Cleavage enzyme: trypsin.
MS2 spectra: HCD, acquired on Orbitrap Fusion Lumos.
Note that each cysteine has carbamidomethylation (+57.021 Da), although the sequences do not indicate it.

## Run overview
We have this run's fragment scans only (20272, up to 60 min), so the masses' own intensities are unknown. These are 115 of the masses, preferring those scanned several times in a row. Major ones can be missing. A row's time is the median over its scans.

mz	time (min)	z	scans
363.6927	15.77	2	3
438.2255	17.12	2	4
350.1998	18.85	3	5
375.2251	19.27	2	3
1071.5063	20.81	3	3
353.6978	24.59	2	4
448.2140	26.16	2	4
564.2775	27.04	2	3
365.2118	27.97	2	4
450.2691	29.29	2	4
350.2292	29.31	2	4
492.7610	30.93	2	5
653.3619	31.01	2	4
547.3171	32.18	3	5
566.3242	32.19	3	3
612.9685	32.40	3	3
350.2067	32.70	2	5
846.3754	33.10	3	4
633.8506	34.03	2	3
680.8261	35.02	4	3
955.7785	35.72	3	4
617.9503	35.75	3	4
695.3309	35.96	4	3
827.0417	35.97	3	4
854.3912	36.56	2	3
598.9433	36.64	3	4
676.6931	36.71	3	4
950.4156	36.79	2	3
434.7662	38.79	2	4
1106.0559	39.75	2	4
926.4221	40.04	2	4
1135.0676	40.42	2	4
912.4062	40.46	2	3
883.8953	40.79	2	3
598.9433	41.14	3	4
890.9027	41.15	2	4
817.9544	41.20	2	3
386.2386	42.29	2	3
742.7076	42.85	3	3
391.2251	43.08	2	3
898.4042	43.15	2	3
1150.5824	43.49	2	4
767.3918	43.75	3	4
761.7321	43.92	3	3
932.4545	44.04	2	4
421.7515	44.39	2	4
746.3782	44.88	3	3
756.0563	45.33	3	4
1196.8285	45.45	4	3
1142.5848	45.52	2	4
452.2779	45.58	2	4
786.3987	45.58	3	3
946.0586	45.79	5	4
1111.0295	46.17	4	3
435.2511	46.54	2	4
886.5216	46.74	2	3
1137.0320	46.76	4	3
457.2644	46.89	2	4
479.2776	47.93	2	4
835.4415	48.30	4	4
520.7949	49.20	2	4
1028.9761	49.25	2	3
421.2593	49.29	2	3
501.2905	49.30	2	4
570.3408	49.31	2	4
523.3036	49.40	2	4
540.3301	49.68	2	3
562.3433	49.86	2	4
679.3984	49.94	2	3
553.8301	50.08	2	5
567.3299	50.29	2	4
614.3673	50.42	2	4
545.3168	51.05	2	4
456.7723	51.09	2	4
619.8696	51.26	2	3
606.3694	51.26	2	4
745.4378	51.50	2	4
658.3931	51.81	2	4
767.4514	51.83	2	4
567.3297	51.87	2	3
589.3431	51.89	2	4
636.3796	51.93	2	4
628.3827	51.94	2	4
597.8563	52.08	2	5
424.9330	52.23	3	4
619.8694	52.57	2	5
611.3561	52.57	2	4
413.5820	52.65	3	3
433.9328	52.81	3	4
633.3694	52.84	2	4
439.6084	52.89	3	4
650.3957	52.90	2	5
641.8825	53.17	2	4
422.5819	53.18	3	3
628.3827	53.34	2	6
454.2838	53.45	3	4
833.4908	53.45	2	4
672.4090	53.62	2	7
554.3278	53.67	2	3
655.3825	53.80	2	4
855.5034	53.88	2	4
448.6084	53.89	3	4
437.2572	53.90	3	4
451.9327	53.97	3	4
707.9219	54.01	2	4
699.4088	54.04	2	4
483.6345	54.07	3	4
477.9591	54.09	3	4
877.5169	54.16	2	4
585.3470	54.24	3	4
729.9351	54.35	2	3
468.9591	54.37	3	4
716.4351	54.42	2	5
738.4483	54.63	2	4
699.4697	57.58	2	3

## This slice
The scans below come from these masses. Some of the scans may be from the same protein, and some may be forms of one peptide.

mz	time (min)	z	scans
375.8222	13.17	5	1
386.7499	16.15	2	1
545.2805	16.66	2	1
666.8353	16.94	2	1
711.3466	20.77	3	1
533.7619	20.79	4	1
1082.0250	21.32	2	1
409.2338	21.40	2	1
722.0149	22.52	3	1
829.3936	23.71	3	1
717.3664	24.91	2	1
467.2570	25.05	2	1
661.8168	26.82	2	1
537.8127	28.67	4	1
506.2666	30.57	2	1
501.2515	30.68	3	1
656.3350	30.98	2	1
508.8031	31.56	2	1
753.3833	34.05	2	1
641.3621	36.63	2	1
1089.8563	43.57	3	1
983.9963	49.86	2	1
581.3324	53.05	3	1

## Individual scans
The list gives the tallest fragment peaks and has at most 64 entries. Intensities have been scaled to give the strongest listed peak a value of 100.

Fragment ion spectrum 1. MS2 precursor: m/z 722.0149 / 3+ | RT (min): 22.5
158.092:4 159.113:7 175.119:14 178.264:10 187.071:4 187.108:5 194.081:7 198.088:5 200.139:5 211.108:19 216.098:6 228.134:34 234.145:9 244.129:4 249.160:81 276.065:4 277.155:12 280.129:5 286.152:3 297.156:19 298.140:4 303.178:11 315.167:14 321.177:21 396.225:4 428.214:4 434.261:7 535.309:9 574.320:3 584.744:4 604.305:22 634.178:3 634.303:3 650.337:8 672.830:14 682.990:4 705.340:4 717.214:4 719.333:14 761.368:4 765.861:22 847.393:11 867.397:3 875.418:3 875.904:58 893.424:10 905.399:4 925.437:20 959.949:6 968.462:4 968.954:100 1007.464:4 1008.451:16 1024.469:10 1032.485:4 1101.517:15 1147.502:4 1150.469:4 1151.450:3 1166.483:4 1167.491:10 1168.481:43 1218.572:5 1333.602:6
Fragment annotation:
* 968.954 = y19 2+
* 875.904 = y17 2+
* 228.134 = b2
* 604.305 = y6
* 765.861 = y15 2+
* 925.437 = y18 2+
* 297.156 = b3-H2O
* 211.108 = b2-NH3
* 1101.517 = y11
* 315.167 = b3
* 175.119 = y1
* 719.333 = y7
* 672.830 = y13 2+
* 847.393 = y16 2+
* 303.178 = y3
* 1024.469 = y20-NH3 2+
* 159.113 = SV-CO internal
* 216.098 = QS internal
* 959.949 = y19-H2O 2+
* 200.139 = a2
* 198.088 = QS-H2O internal
* 187.108 = SV internal
* 158.092 = y1-NH3
* 298.140 = b3-NH3
* 396.225 = b4-H2O
* 905.399 = y9
* 244.129 = SVG internal
* 187.071 = GE internal
* 867.397 = y17-NH3 2+
* 286.152 = y3-NH3
Suggested sequence: VQSVGYGESRPVADN[Deamidated]ATEAGR
Conf.: 99%
Close rivals: none found

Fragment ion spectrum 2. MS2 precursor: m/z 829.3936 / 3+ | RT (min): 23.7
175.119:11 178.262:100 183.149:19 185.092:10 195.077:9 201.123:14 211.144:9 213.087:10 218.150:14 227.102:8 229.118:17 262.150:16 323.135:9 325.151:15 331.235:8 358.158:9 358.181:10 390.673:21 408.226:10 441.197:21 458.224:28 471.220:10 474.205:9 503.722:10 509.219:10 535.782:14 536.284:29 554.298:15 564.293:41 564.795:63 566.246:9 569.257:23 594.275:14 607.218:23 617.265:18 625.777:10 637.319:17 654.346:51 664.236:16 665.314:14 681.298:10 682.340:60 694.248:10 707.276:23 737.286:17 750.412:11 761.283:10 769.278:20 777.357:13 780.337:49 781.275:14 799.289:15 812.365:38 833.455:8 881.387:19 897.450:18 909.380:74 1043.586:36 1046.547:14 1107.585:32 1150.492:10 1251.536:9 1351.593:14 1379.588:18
Fragment annotation:
* 909.380 = b8
* 780.337 = b7
* 1043.586 = y9-CH4SO
* 1107.585 = y9
* 390.673 = b7 2+
* 881.387 = a8
* 897.450 = y7
* 617.265 = b12-H2O 2+
* 1379.588 = b13
* 637.319 = a6
* 554.298 = y9 2+
* 218.150 = y2
* 594.275 = b5
* 665.314 = b6
* 201.123 = y2-NH3
* 1351.593 = a13
* 777.357 = PLM[Oxidation]YQQ internal
* 750.412 = y6
* 681.298 = b13-H2O 2+
* 503.722 = b9 2+
* 1150.492 = b11
* 358.181 = PLM[Oxidation] internal
* 471.220 = PSGTQ internal
* 1251.536 = b12
* 833.455 = y7-CH4SO
* 331.235 = y3
Suggested sequence: RGHNEADEPSGTQPLM[Oxidation]YQQIAK
Conf.: 99%
Close rivals: none found

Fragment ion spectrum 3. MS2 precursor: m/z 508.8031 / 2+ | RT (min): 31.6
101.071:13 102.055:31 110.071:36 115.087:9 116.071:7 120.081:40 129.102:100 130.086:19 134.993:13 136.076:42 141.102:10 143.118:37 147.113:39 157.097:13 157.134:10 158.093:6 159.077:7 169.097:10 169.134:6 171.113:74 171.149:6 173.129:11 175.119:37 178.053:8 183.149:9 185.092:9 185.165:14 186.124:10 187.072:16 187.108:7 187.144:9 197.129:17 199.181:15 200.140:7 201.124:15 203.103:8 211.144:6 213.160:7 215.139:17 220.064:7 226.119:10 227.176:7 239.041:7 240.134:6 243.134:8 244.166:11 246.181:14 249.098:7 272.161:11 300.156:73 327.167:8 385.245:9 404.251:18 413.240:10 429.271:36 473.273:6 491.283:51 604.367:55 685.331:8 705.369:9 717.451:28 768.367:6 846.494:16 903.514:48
Fragment annotation:
* 129.102 = y1-H2O
* 171.113 = b2
* 300.156 = b3
* 604.367 = y6
* 491.283 = y5
* 903.514 = y9
* 147.113 = y1
* 143.118 = a2
* 102.055 = E immonium
* 717.451 = y7
* 130.086 = y1-NH3
* 404.251 = y4
* 215.139 = EI-CO internal
* 187.072 = GE internal
* 846.494 = y8
* 201.124 = IS internal
* 199.181 = II-CO internal
* 246.181 = y2
* 173.129 = IS-CO internal
* 272.161 = a3
* 413.240 = b4
* 385.245 = a4
* 243.134 = EI internal
* 227.176 = II internal
* 159.077 = GT internal
* 473.273 = y5-H2O
Suggested sequence: LGEIISGTVK
Conf.: 99%
Close rivals: none found

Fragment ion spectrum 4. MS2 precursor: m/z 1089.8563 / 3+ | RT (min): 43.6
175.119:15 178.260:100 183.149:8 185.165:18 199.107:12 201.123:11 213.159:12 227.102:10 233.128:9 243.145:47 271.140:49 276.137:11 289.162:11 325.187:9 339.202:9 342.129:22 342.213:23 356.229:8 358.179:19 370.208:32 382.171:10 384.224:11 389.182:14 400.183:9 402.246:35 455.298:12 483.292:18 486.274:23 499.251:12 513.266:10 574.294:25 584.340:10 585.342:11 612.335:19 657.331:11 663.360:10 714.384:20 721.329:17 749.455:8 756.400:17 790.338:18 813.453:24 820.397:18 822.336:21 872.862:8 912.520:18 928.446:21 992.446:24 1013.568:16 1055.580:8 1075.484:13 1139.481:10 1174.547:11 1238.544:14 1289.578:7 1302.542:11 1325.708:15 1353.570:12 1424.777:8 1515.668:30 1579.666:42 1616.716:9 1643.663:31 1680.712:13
Fragment annotation:
* 271.140 = b4
* 243.145 = a4
* 402.246 = y3
* 370.208 = b5
* 1643.663 = y14
* 574.294 = y5
* 486.274 = PIM[Oxidation]K internal
* 342.213 = a5
* 342.129 = PED internal
* 822.336 = y14 2+
* 714.384 = PIM[Oxidation]KVE internal
* 612.335 = b7
* 358.179 = PIM[Oxidation] internal
* 483.292 = b6
* 1325.708 = b13
* 175.119 = y1
* 455.298 = a6
* 1302.542 = y11
* 585.342 = PIM[Oxidation]KV internal
* 289.162 = y2
* 1139.481 = y10
* 584.340 = a7
* 663.360 = b13 2+
* 400.183 = GDLN internal
* 872.862 = y15 2+
* 1424.777 = b14
Suggested sequence: GGGVVLEPIM[Oxidation]KVEVVTPEDYMGDVM[Dioxidation]GDLNR
Conf.: 25%
Close rivals: GGGVVLEPIM[Oxidation]KVEVVTPEDYM[Dioxidation]GDVMGDLNR 15%; none of these 60%

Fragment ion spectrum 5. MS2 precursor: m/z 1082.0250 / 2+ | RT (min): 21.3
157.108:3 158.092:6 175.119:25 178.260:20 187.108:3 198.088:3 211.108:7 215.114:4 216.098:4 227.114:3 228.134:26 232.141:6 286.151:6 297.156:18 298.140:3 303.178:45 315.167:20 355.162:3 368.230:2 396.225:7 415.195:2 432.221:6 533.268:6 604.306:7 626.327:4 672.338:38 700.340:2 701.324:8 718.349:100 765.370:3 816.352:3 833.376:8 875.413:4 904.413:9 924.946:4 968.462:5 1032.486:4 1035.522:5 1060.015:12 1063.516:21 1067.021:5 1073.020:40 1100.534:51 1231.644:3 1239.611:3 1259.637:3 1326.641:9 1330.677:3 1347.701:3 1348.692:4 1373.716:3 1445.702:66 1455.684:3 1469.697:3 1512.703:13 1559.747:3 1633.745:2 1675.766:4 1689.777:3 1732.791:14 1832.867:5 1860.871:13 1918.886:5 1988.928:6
Against scan 1, this peptide measures about 0.99 Da lighter. The peaks in common include that scan's b2, b3, y1, y3 and y6. Shifted by that mass, divided by the ion's charge: scan 1's y7 to 718.349, y9 to 904.413, y11 to 1100.534, y13 2+ to 672.338, y15 2+ to 765.370.
Fragment annotation:
* 718.349 = y7
* 1445.702 = b14
* 1100.534 = y11
* 303.178 = y3
* 1073.020 = precursor-H2O 2+
* 672.338 = y13 2+
* 228.134 = b2
* 175.119 = y1
* 1063.516 = b10
* 315.167 = b3
* 297.156 = b3-H2O
* 1732.791 = y17-NH3
* 1860.871 = b18
* 1512.703 = y15-NH3
* 1326.641 = y13-NH3
* 904.413 = y9
* 833.376 = y8
* 701.324 = y7-NH3
* 211.108 = b2-NH3
* 396.225 = b4-H2O
* 604.306 = y6
* 158.092 = y1-NH3
* 432.221 = y4
* 286.151 = y3-NH3
* 232.141 = y2
* 1988.928 = b20
* 533.268 = y5
* 1918.886 = y19-NH3
* 1832.867 = a18
* 1035.522 = a10
* 968.462 = y19 2+
* 215.114 = y2-NH3
* 216.098 = QS internal
* 1032.486 = y20 2+
* 1675.766 = y16-NH3
* 924.946 = y18 2+
* 875.413 = y17 2+
* 1559.747 = b15
* 157.108 = y1-H2O
* 1231.644 = a12
* 1330.677 = b13
* 1455.684 = y14-NH3
* 1239.611 = y12-NH3
* 1259.637 = b12
* 765.370 = y15 2+
* 816.352 = y8-NH3
* 198.088 = QS-H2O internal
* 187.108 = SV internal
* 298.140 = b3-NH3
* 700.340 = y7-H2O
* 415.195 = y4-NH3
Suggested sequence: VQSVGYGESRPVADNATEAGR
Conf.: 99%
Close rivals: none found

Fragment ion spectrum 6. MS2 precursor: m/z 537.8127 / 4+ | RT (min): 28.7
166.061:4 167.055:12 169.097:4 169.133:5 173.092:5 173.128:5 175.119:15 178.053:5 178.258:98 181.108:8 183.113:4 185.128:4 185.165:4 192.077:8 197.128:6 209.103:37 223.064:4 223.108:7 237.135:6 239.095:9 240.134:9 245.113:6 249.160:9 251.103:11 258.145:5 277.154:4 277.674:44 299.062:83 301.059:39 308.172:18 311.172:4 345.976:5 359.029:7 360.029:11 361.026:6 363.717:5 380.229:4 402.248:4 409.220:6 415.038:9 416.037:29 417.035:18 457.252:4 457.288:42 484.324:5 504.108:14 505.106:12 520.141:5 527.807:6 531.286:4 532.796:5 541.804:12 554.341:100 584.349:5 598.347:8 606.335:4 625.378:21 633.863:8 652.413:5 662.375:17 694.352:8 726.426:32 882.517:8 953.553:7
Fragment annotation:
* 554.341 = y5
* 277.674 = y5 2+
* 457.288 = y4
* 209.103 = b2
* 726.426 = y7
* 625.378 = y6
* 308.172 = b3
* 662.375 = b13 2+
* 175.119 = y1
* 541.804 = b10 2+
* 251.103 = SY internal
* 249.160 = YI-CO internal
* 240.134 = GVT-H2O internal
* 882.517 = y9
* 598.347 = b11 2+
* 633.863 = b12 2+
* 181.108 = a2
* 953.553 = y10
* 223.108 = SY-CO internal
* 409.220 = b4
* 197.128 = PV internal
* 237.135 = HV internal
* 258.145 = GVT internal
* 363.717 = y7 2+
* 532.796 = b10-H2O 2+
* 169.133 = PV-CO internal
* 173.092 = TA internal
* 380.229 = PPGK internal
* 169.097 = AP internal
* 185.128 = IA internal
* 277.154 = YI internal
Suggested sequence: AHVTKPVVSYIAGVTAPPGKR
Conf.: 99%
Close rivals: none found

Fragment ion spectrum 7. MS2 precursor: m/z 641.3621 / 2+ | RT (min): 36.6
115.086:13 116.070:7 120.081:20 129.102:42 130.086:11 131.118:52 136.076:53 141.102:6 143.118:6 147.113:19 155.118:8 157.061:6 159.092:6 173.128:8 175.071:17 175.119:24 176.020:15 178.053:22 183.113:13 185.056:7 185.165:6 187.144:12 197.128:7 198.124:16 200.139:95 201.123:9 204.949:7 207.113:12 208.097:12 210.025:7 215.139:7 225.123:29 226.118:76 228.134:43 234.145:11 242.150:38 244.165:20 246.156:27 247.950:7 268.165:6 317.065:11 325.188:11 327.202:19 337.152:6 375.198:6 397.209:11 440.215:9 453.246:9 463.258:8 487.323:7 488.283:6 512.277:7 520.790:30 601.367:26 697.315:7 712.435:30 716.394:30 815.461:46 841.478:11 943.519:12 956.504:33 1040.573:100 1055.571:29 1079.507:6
Fragment annotation:
* 1040.573 = y9
* 815.461 = y7
* 242.150 = b2
* 520.790 = y9 2+
* 716.394 = y6
* 225.123 = b2-NH3
* 246.156 = y2
* 601.367 = y5
* 175.119 = y1
* 943.519 = y8
* 325.188 = PQV internal
* 440.215 = PQVD internal
* 453.246 = QPQV internal
* 463.258 = y8-H2O 2+
* 512.277 = y9-NH3 2+
* 375.198 = y3
* 488.283 = y4
Suggested sequence: LQPQVDLIEAR
Conf.: 99%
Close rivals: none found

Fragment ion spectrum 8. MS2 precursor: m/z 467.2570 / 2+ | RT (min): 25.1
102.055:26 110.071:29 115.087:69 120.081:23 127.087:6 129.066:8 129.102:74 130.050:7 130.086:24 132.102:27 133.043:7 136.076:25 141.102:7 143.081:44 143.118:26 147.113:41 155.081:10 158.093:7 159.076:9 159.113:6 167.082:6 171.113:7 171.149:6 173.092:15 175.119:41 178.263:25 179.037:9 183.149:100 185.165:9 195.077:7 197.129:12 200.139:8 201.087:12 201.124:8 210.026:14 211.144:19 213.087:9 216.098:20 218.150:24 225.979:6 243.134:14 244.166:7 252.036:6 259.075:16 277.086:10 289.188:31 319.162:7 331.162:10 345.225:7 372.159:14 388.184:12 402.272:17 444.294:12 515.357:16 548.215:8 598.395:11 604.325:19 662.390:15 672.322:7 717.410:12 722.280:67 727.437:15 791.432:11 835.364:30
Fragment annotation:
* 129.102 = y1-H2O
* 115.087 = a2
* 143.081 = b2
* 147.113 = y1
* 289.188 = y3
* 102.055 = E immonium
* 218.150 = y2
* 130.086 = y1-NH3
* 402.272 = y4
* 515.357 = y5
* 662.390 = y6
* 727.437 = y7-CH4SO
* 598.395 = y6-CH4SO
* 791.432 = y7
* 200.139 = y2-H2O
* 201.124 = y2-NH3
Suggested sequence: AAEM[Oxidation]LLAAK
Conf.: 99%
Close rivals: none found

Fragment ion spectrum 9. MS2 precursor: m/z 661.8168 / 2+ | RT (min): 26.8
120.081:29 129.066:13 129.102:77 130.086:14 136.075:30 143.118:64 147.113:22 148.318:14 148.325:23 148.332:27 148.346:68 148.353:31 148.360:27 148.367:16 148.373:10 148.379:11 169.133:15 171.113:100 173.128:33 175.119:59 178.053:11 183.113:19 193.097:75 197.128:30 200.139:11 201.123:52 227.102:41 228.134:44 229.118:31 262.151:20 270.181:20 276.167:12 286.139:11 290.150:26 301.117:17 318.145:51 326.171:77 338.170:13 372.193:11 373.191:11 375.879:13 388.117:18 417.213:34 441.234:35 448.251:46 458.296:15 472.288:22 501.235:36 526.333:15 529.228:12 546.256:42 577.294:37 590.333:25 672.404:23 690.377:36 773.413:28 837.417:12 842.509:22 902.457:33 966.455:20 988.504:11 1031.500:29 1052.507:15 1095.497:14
Fragment annotation:
* 175.119 = y1
* 448.251 = y4
* 228.134 = b3
* 577.294 = y5
* 690.377 = y6
* 902.457 = y8-CH4SO
* 1031.500 = y9-CH4SO
* 773.413 = y7-CH4SO
* 966.455 = y8
* 1095.497 = y9
* 129.066 = b2
* 276.167 = y2
* 837.417 = y7
* 200.139 = a3
Suggested sequence: GAVEEM[Oxidation]LETATR
Conf.: 99%
Close rivals: none found

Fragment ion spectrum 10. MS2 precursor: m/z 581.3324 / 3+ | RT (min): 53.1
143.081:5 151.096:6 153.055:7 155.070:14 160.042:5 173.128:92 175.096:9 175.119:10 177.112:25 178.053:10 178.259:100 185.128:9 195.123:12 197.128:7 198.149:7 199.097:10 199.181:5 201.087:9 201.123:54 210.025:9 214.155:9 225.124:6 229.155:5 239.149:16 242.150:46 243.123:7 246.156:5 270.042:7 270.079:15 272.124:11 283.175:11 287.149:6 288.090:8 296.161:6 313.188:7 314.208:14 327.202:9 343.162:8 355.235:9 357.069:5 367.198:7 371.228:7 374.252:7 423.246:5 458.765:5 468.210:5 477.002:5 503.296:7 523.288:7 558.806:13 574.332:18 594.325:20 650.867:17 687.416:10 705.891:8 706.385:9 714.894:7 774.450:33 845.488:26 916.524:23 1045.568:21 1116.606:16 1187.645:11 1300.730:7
Fragment annotation:
* 173.128 = a2
* 201.123 = b2
* 242.150 = LQ internal
* 774.450 = y7
* 845.488 = y8
* 916.524 = y9
* 1045.568 = y10
* 594.325 = y12 2+
* 574.332 = y5
* 650.867 = y13 2+
* 1116.606 = y11
* 314.208 = b3
* 558.806 = y11 2+
* 272.124 = AAE internal
* 1187.645 = y12
* 175.119 = y1
* 687.416 = y6
* 214.155 = LQ-CO internal
* 185.128 = LA internal
* 706.385 = y14-NH3 2+
* 355.235 = LLQ internal
* 201.087 = AE internal
* 343.162 = AAEA internal
* 705.891 = y14-H2O 2+
* 503.296 = y4
* 523.288 = y10 2+
* 1300.730 = y13
* 714.894 = y14 2+
* 374.252 = y3
* 313.188 = QLA internal
* 458.765 = y9 2+
* 246.156 = y2
* 423.246 = y8 2+
* 143.081 = AA internal
Suggested sequence: SLLQLAAEAASLAEKAR
Conf.: 99%
Close rivals: none found

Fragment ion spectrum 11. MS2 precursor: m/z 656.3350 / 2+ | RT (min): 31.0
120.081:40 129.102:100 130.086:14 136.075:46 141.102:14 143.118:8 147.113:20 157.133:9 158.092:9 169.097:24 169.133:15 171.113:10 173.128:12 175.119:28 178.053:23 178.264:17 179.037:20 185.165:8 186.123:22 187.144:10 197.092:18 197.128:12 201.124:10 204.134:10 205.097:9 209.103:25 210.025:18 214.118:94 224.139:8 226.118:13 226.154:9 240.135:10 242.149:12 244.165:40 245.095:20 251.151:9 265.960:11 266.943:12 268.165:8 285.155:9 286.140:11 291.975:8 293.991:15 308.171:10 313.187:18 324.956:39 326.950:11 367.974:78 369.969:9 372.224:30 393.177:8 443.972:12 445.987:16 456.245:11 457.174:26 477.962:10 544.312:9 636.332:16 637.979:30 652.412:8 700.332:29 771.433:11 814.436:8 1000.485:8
Fragment annotation:
* 129.102 = y1-H2O
* 214.118 = b2
* 244.165 = y2
* 700.332 = y6
* 457.174 = PM[Oxidation]PD internal
* 186.123 = a2
* 147.113 = y1
* 197.092 = b2-NH3
* 313.187 = b3
* 636.332 = y6-CH4SO
* 130.086 = y1-NH3
* 286.140 = VAD internal
* 456.245 = y4
* 285.155 = NVA internal
* 226.154 = y2-H2O
Suggested sequence: VNVADIPM[Oxidation]PDPK
Conf.: 99%
Close rivals: none found

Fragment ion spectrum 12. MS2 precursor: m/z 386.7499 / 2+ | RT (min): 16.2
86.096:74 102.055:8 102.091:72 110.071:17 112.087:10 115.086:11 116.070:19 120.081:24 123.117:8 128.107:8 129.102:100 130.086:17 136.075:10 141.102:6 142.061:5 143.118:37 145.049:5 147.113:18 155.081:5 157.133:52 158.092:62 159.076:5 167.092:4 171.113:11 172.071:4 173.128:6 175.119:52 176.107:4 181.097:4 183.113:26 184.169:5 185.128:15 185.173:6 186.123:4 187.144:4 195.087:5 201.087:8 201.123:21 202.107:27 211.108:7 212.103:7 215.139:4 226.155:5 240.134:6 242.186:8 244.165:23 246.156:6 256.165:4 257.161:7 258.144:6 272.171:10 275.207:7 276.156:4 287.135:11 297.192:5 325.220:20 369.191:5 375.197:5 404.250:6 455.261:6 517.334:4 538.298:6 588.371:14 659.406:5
Fragment annotation:
* 129.102 = y1-H2O
* 86.096 = L/I immonium
* 157.133 = a2
* 147.113 = y1
* 130.086 = y1-NH3
* 185.128 = b2
* 588.371 = y5
* 102.055 = E immonium
* 258.144 = y2-H2O
* 404.250 = y3
* 659.406 = y6
* 256.165 = b3
* 276.156 = y2
* 517.334 = y4
Suggested sequence: LAALKEK
Conf.: 99%
Close rivals: none found

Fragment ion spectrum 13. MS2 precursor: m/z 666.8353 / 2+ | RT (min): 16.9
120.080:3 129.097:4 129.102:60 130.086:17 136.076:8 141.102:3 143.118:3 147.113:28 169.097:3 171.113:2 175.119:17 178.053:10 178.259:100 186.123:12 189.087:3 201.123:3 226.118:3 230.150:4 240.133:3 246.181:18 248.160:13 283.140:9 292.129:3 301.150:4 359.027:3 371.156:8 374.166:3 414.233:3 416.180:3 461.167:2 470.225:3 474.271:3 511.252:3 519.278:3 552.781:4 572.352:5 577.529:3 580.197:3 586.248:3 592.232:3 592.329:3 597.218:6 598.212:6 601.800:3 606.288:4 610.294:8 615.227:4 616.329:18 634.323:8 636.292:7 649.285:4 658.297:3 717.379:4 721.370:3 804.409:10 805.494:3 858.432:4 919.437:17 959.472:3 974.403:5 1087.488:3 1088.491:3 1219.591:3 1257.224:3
Fragment annotation:
* 129.102 = y1-H2O
* 147.113 = y1
* 246.181 = y2
* 616.329 = y6
* 919.437 = y9
* 130.086 = y1-NH3
* 804.409 = y8
* 610.294 = y12 2+
* 371.156 = PTGD internal
* 552.781 = y11 2+
* 301.150 = N[Deamidated]GK internal
* 717.379 = y7
* 511.252 = b5-H2O
* 470.225 = PTGDV internal
* 1088.491 = b11 13C
* 519.278 = y5
* 1087.488 = b11
* 414.233 = b4
* 201.123 = a2
* 416.180 = N[Deamidated]GKD internal
Suggested sequence: LN[Deamidated]GKDSTPTGDVK
Conf.: 99%
Close rivals: none found

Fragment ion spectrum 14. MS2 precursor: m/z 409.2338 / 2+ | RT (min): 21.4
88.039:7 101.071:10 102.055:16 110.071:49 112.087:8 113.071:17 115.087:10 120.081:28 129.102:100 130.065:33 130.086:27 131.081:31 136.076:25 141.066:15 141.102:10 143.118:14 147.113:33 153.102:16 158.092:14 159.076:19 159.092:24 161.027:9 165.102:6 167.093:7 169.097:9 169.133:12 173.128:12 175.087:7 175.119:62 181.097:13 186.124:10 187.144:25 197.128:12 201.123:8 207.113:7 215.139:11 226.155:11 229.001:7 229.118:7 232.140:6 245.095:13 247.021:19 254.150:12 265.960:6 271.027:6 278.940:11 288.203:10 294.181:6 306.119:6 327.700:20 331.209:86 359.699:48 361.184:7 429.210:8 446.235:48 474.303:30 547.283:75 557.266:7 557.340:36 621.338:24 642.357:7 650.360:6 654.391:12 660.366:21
Fragment annotation:
* 175.119 = y1
* 359.699 = y6 2+
* 557.340 = y5-CH4SO
* 474.303 = y4
* 621.338 = y5
* 327.700 = y6-CH4SO 2+
* 158.092 = y1-NH3
* 197.128 = b2
* 169.133 = a2
* 654.391 = y6-CH4SO
* 288.203 = y2
* 112.087 = R-NH3 immonium
Suggested sequence: VPM[Oxidation]SVIR
Conf.: 99%
Close rivals: none found

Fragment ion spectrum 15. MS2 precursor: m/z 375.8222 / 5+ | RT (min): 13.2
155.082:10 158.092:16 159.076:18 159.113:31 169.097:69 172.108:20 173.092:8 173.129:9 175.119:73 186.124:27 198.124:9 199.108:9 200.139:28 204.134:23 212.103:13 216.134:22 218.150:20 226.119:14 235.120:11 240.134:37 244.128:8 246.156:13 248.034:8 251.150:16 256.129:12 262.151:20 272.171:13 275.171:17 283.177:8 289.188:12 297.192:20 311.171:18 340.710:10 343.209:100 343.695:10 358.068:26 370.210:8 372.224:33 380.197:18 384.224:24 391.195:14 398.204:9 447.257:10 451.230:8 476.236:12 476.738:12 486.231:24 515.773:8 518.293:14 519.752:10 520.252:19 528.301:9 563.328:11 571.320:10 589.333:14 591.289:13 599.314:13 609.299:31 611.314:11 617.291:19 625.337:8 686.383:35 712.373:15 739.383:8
Fragment annotation:
* 169.097 = b2
* 240.134 = b3
* 686.383 = y8
* 372.224 = precursor-H2O 5+
* 200.139 = y2-H2O
* 384.224 = KPAS internal
* 218.150 = y2
* 297.192 = PAK internal
* 311.171 = PAAA internal
* 589.333 = y7
* 518.293 = y6
* 256.129 = PAS internal
* 289.188 = y3
* 571.320 = y7-H2O
* 343.695 = y8 2+
* 447.257 = y5
* 398.204 = PAAAS internal
Suggested sequence: APAKPASKPAAAKPAAASAAK
Conf.: 90%
Close rivals: none found

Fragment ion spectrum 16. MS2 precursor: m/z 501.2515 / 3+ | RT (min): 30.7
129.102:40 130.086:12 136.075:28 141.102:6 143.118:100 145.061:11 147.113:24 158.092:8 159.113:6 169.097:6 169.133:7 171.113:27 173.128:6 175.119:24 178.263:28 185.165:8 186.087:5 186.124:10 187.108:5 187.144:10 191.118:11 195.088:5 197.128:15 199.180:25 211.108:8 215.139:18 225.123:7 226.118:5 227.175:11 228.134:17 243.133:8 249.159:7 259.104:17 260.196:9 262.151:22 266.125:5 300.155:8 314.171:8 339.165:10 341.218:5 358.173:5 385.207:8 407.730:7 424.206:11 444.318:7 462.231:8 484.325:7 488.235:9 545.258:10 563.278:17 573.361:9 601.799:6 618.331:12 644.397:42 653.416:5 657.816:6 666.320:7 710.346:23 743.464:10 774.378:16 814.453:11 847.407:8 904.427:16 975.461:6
Fragment annotation:
* 143.118 = a2
* 171.113 = b2
* 175.119 = y1
* 710.346 = y6
* 262.151 = y2
* 563.278 = y5
* 904.427 = y8
* 424.206 = y7 2+
* 545.258 = y10 2+
* 488.235 = y9 2+
* 462.231 = y4
* 158.092 = y1-NH3
* 300.155 = b3
* 847.407 = y7
* 666.320 = y12 2+
* 601.799 = y11 2+
* 975.461 = y9
* 266.125 = AGH internal
Suggested sequence: GLELNAGHFTAESR
Conf.: 99%
Close rivals: none found
Apparently also in the isolation window: SGNVAELALK (2+, m/z 501.29): b2 145.061, y1 147.113, b3 259.104, y2 260.196, b4 358.173, y4 444.318, y5 573.361, y6 644.397, y7 743.464

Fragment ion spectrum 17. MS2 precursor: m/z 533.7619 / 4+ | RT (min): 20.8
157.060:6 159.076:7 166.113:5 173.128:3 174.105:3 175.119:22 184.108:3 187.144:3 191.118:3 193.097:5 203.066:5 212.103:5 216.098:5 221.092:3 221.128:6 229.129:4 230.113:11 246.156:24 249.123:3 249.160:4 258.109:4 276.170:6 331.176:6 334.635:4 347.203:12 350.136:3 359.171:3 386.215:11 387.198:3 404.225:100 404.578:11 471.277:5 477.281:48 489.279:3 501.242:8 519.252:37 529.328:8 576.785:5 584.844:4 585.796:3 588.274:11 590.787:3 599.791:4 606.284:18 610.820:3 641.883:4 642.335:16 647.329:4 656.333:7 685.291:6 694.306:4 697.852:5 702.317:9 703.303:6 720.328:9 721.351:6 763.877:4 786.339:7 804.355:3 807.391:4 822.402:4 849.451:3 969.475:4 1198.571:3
Fragment annotation:
* 404.225 = y4
* 519.252 = y5
* 246.156 = y2
* 175.119 = y1
* 606.284 = y6
* 347.203 = y3
* 386.215 = y4-H2O
* 588.274 = y6-H2O
* 230.113 = b3
* 720.328 = y7
* 702.317 = y7-H2O
* 501.242 = y5-H2O
* 159.076 = GT internal
* 656.333 = b12 2+
* 276.170 = FK internal
* 703.303 = y7-NH3
* 721.351 = b7
* 221.128 = TF-CO internal
* 697.852 = b13-H2O 2+
* 193.097 = GY-CO internal
* 216.098 = TN internal
* 203.066 = SD internal
* 212.103 = b3-H2O
* 229.129 = y2-NH3
* 807.391 = b15 2+
* 763.877 = b14 2+
* 599.791 = b11 2+
* 647.329 = b12-H2O 2+
* 359.171 = b4-H2O
* 174.105 = y3 2+
* 849.451 = b8
* 387.198 = y4-NH3
* 350.136 = EGY internal
* 590.787 = b11-H2O 2+
* 249.123 = TF internal
* 1198.571 = b11
* 221.092 = GY internal
Suggested sequence: AGTFKTDKEGYITNSDGTAR
Conf.: 99%
Close rivals: none found

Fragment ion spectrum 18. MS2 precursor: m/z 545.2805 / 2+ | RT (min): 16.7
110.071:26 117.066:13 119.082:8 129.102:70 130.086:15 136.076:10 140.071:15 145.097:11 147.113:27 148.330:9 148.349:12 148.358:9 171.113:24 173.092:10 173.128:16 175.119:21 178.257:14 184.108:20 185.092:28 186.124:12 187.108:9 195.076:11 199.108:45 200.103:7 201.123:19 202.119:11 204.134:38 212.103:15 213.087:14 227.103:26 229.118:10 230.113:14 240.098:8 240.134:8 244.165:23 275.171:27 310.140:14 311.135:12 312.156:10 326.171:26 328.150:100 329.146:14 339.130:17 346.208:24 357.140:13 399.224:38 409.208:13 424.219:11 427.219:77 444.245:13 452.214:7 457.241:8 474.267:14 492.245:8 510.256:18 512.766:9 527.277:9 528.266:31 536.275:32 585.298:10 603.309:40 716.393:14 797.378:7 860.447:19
Fragment annotation:
* 129.102 = y1-H2O
* 603.309 = y6
* 204.134 = y2
* 536.275 = precursor-H2O 2+
* 275.171 = y3
* 147.113 = y1
* 346.208 = y4
* 860.447 = y9
* 212.103 = b2-H2O
* 130.086 = y1-NH3
* 230.113 = b2
* 474.267 = y5
* 213.087 = b2-NH3
* 716.393 = y7
* 329.146 = EQA internal
* 357.140 = b4-NH3
* 186.124 = y2-H2O
* 311.135 = EQA-H2O internal
* 202.119 = a2
* 585.298 = y6-H2O
* 187.108 = y2-NH3
* 457.241 = y5-NH3
* 797.378 = b8-H2O
* 200.103 = AAG internal
Suggested sequence: QTGSIEQAAGK
Conf.: 99%
Close rivals: none found

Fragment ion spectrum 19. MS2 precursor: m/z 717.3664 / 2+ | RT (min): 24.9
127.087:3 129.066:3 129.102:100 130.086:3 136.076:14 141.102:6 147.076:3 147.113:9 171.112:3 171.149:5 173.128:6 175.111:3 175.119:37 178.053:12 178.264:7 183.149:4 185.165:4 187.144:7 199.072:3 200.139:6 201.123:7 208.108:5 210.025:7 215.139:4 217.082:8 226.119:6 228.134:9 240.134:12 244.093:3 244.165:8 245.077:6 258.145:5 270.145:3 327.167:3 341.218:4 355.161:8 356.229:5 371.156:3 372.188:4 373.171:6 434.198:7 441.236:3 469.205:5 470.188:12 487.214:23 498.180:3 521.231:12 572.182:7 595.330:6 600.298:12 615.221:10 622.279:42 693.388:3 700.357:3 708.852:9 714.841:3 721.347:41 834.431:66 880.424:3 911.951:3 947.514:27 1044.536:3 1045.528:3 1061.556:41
Fragment annotation:
* 834.431 = y8
* 622.279 = y6
* 721.347 = y7
* 1061.556 = y10
* 175.119 = y1
* 947.514 = y9
* 487.214 = b4
* 470.188 = b4-NH3
* 240.134 = EK-H2O internal
* 600.298 = b5
* 521.231 = y5
* 228.134 = NI internal
* 708.852 = precursor-NH3 2+
* 217.082 = a2
* 355.161 = b3-H2O
* 201.123 = VT internal
* 434.198 = y4
* 173.128 = VT-CO internal
* 595.330 = y11 2+
* 245.077 = b2
* 373.171 = b3
* 200.139 = NI-CO internal
* 356.229 = KNI internal
* 469.205 = b4-H2O
* 258.145 = EK internal
* 341.218 = NIL internal
* 372.188 = EKN internal
* 1044.536 = y10-NH3
Suggested sequence: DEKNILVTSGSDR
Conf.: 99%
Close rivals: none found

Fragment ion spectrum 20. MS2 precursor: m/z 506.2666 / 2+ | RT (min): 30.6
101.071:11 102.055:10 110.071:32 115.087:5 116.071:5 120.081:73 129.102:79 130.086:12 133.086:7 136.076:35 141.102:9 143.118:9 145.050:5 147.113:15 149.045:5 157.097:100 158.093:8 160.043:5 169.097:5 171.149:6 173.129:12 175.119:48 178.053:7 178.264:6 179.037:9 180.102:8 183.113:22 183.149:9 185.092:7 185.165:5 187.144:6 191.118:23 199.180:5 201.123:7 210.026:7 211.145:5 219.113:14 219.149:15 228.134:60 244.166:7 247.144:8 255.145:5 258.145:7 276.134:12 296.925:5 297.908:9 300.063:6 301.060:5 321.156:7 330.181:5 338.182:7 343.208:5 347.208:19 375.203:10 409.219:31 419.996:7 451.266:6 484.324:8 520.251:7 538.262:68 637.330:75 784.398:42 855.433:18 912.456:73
Fragment annotation:
* 157.097 = b2
* 129.102 = a2
* 637.330 = y5
* 120.081 = F immonium
* 912.456 = y8
* 538.262 = y4
* 228.134 = b3
* 175.119 = y1
* 784.398 = y6
* 136.076 = Y immonium
* 409.219 = y3
* 191.118 = AF-CO internal
* 347.208 = a4
* 855.433 = y7
* 219.149 = FV-CO internal
* 219.113 = AF internal
* 276.134 = GAF internal
* 102.055 = E immonium
* 375.203 = b4
* 247.144 = FV internal
* 158.093 = y1-NH3
* 321.156 = y2-NH3
* 520.251 = y4-H2O
* 338.182 = y2
Suggested sequence: VGAFVEAYR
Conf.: 99%
Close rivals: none found

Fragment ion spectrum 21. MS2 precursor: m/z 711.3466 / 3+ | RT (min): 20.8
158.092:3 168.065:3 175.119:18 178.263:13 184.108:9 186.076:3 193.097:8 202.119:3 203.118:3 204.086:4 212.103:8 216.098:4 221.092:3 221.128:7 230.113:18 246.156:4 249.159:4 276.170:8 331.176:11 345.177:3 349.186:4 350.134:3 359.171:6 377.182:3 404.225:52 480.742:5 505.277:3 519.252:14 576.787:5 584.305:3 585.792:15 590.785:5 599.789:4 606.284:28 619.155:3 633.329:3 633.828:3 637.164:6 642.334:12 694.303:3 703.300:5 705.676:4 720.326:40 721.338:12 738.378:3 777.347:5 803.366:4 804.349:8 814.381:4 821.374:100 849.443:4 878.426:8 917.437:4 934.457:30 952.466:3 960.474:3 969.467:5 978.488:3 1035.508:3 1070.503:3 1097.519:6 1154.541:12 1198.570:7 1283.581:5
Same neutral mass as scan 17, at another charge and at about the same time. The peaks in common include that scan's b11, b11 2+, y1, y2, y4, y5, y6 and y7.
Fragment annotation:
* 821.374 = y8
* 404.225 = y4
* 720.326 = y7
* 934.457 = y9
* 606.284 = y6
* 230.113 = b3
* 175.119 = y1
* 519.252 = y5
* 1154.541 = y11
* 276.170 = FK internal
* 878.426 = y16 2+
* 193.097 = GY-CO internal
* 212.103 = b3-H2O
* 804.349 = y8-NH3
* 1198.570 = b11
* 359.171 = b4-H2O
* 1097.519 = y10
* 703.300 = y7-NH3
* 590.785 = b11-H2O 2+
* 1283.581 = y12
* 480.742 = b9-H2O 2+
* 349.186 = a4
* 803.366 = y8-H2O
* 246.156 = y2
* 917.437 = y9-NH3
* 216.098 = TN internal
* 599.789 = b11 2+
* 849.443 = b8
* 814.381 = y15 2+
* 705.676 = precursor-NH3 3+
* 350.134 = EGY internal
* 158.092 = y1-NH3
* 960.474 = b9-H2O
* 978.488 = b9
* 221.092 = GY internal
* 1035.508 = b10
* 377.182 = b4
* 202.119 = a3
* 345.177 = KTD internal
* 505.277 = b5
Suggested sequence: AGTFKTDKEGYITNSDGTAR
Conf.: 99%
Close rivals: none found

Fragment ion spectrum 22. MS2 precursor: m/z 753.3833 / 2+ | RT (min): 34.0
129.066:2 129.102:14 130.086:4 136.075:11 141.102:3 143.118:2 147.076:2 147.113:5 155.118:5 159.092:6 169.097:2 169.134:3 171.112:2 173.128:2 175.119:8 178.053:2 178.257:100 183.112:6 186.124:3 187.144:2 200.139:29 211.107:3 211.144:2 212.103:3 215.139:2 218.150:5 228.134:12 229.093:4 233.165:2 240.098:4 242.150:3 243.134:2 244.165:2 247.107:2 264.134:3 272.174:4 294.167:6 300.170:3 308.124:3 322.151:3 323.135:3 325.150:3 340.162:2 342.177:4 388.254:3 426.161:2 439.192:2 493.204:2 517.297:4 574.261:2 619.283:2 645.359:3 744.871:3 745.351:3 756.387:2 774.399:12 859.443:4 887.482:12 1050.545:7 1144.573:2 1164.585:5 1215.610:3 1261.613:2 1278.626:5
Fragment annotation:
* 200.139 = a2
* 129.102 = y1-H2O
* 774.399 = y7
* 228.134 = b2
* 887.482 = y8
* 136.075 = Y immonium
* 1050.545 = y9
* 218.150 = y2
* 1164.585 = y10
* 1278.626 = y11
* 147.113 = y1
* 130.086 = y1-NH3
* 517.297 = y5
* 342.177 = b3
* 744.871 = precursor-NH3 2+
* 388.254 = y4
* 211.107 = b2-NH3
* 242.150 = GLA internal
* 325.150 = b3-NH3
* 645.359 = y6
* 619.283 = b5
* 1261.613 = y11-NH3
* 756.387 = y7-H2O
* 439.192 = b4-NH3
Suggested sequence: NLNNYIEQEGLAK
Conf.: 99%
Close rivals: none found

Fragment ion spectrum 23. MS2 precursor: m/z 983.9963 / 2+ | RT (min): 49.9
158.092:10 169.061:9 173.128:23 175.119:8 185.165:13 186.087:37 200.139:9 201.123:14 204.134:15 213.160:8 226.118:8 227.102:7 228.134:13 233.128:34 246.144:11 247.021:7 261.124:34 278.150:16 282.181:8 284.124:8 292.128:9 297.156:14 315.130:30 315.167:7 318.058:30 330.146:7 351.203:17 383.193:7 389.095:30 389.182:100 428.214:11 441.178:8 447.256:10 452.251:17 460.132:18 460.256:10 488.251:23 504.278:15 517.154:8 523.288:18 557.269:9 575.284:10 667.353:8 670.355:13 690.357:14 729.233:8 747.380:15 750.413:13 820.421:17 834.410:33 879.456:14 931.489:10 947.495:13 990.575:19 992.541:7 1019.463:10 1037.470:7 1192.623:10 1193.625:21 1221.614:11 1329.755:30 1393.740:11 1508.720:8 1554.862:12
Fragment annotation:
* 186.087 = b2
* 315.130 = b3
* 523.288 = y5
* 452.251 = y4
* 351.203 = y3
* 204.134 = y2
* 879.456 = y9
* 228.134 = GGI internal
* 750.413 = y8
* 428.214 = b4
* 158.092 = a2
* 1192.623 = y12
* 169.061 = b2-NH3
* 992.541 = y10
Suggested sequence: NAELM[Oxidation]SLAEIEGGIATFGK
Conf.: 99%
Close rivals: none found

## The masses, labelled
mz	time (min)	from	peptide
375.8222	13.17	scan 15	APAKPASKPAAAKPAAASAAK
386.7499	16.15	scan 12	LAALKEK
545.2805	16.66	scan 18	QTGSIEQAAGK
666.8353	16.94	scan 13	LN[Deamidated]GKDSTPTGDVK
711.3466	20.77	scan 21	AGTFKTDKEGYITNSDGTAR
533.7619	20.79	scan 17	AGTFKTDKEGYITNSDGTAR
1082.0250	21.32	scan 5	VQSVGYGESRPVADNATEAGR
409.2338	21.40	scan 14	VPM[Oxidation]SVIR
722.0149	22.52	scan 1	VQSVGYGESRPVADN[Deamidated]ATEAGR
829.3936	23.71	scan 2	RGHNEADEPSGTQPLM[Oxidation]YQQIAK
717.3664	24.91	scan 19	DEKNILVTSGSDR
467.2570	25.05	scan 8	AAEM[Oxidation]LLAAK
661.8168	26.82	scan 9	GAVEEM[Oxidation]LETATR
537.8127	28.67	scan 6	AHVTKPVVSYIAGVTAPPGKR
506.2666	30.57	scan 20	VGAFVEAYR
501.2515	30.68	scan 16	GLELNAGHFTAESR
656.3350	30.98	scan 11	VNVADIPM[Oxidation]PDPK
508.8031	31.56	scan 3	LGEIISGTVK
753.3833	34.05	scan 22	NLNNYIEQEGLAK
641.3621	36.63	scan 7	LQPQVDLIEAR
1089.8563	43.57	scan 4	GGGVVLEPIM[Oxidation]KVEVVTPEDYMGDVM[Dioxidation]GDLNR (only a guess)
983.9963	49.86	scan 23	NAELM[Oxidation]SLAEIEGGIATFGK
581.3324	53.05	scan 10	SLLQLAAEAASLAEKAR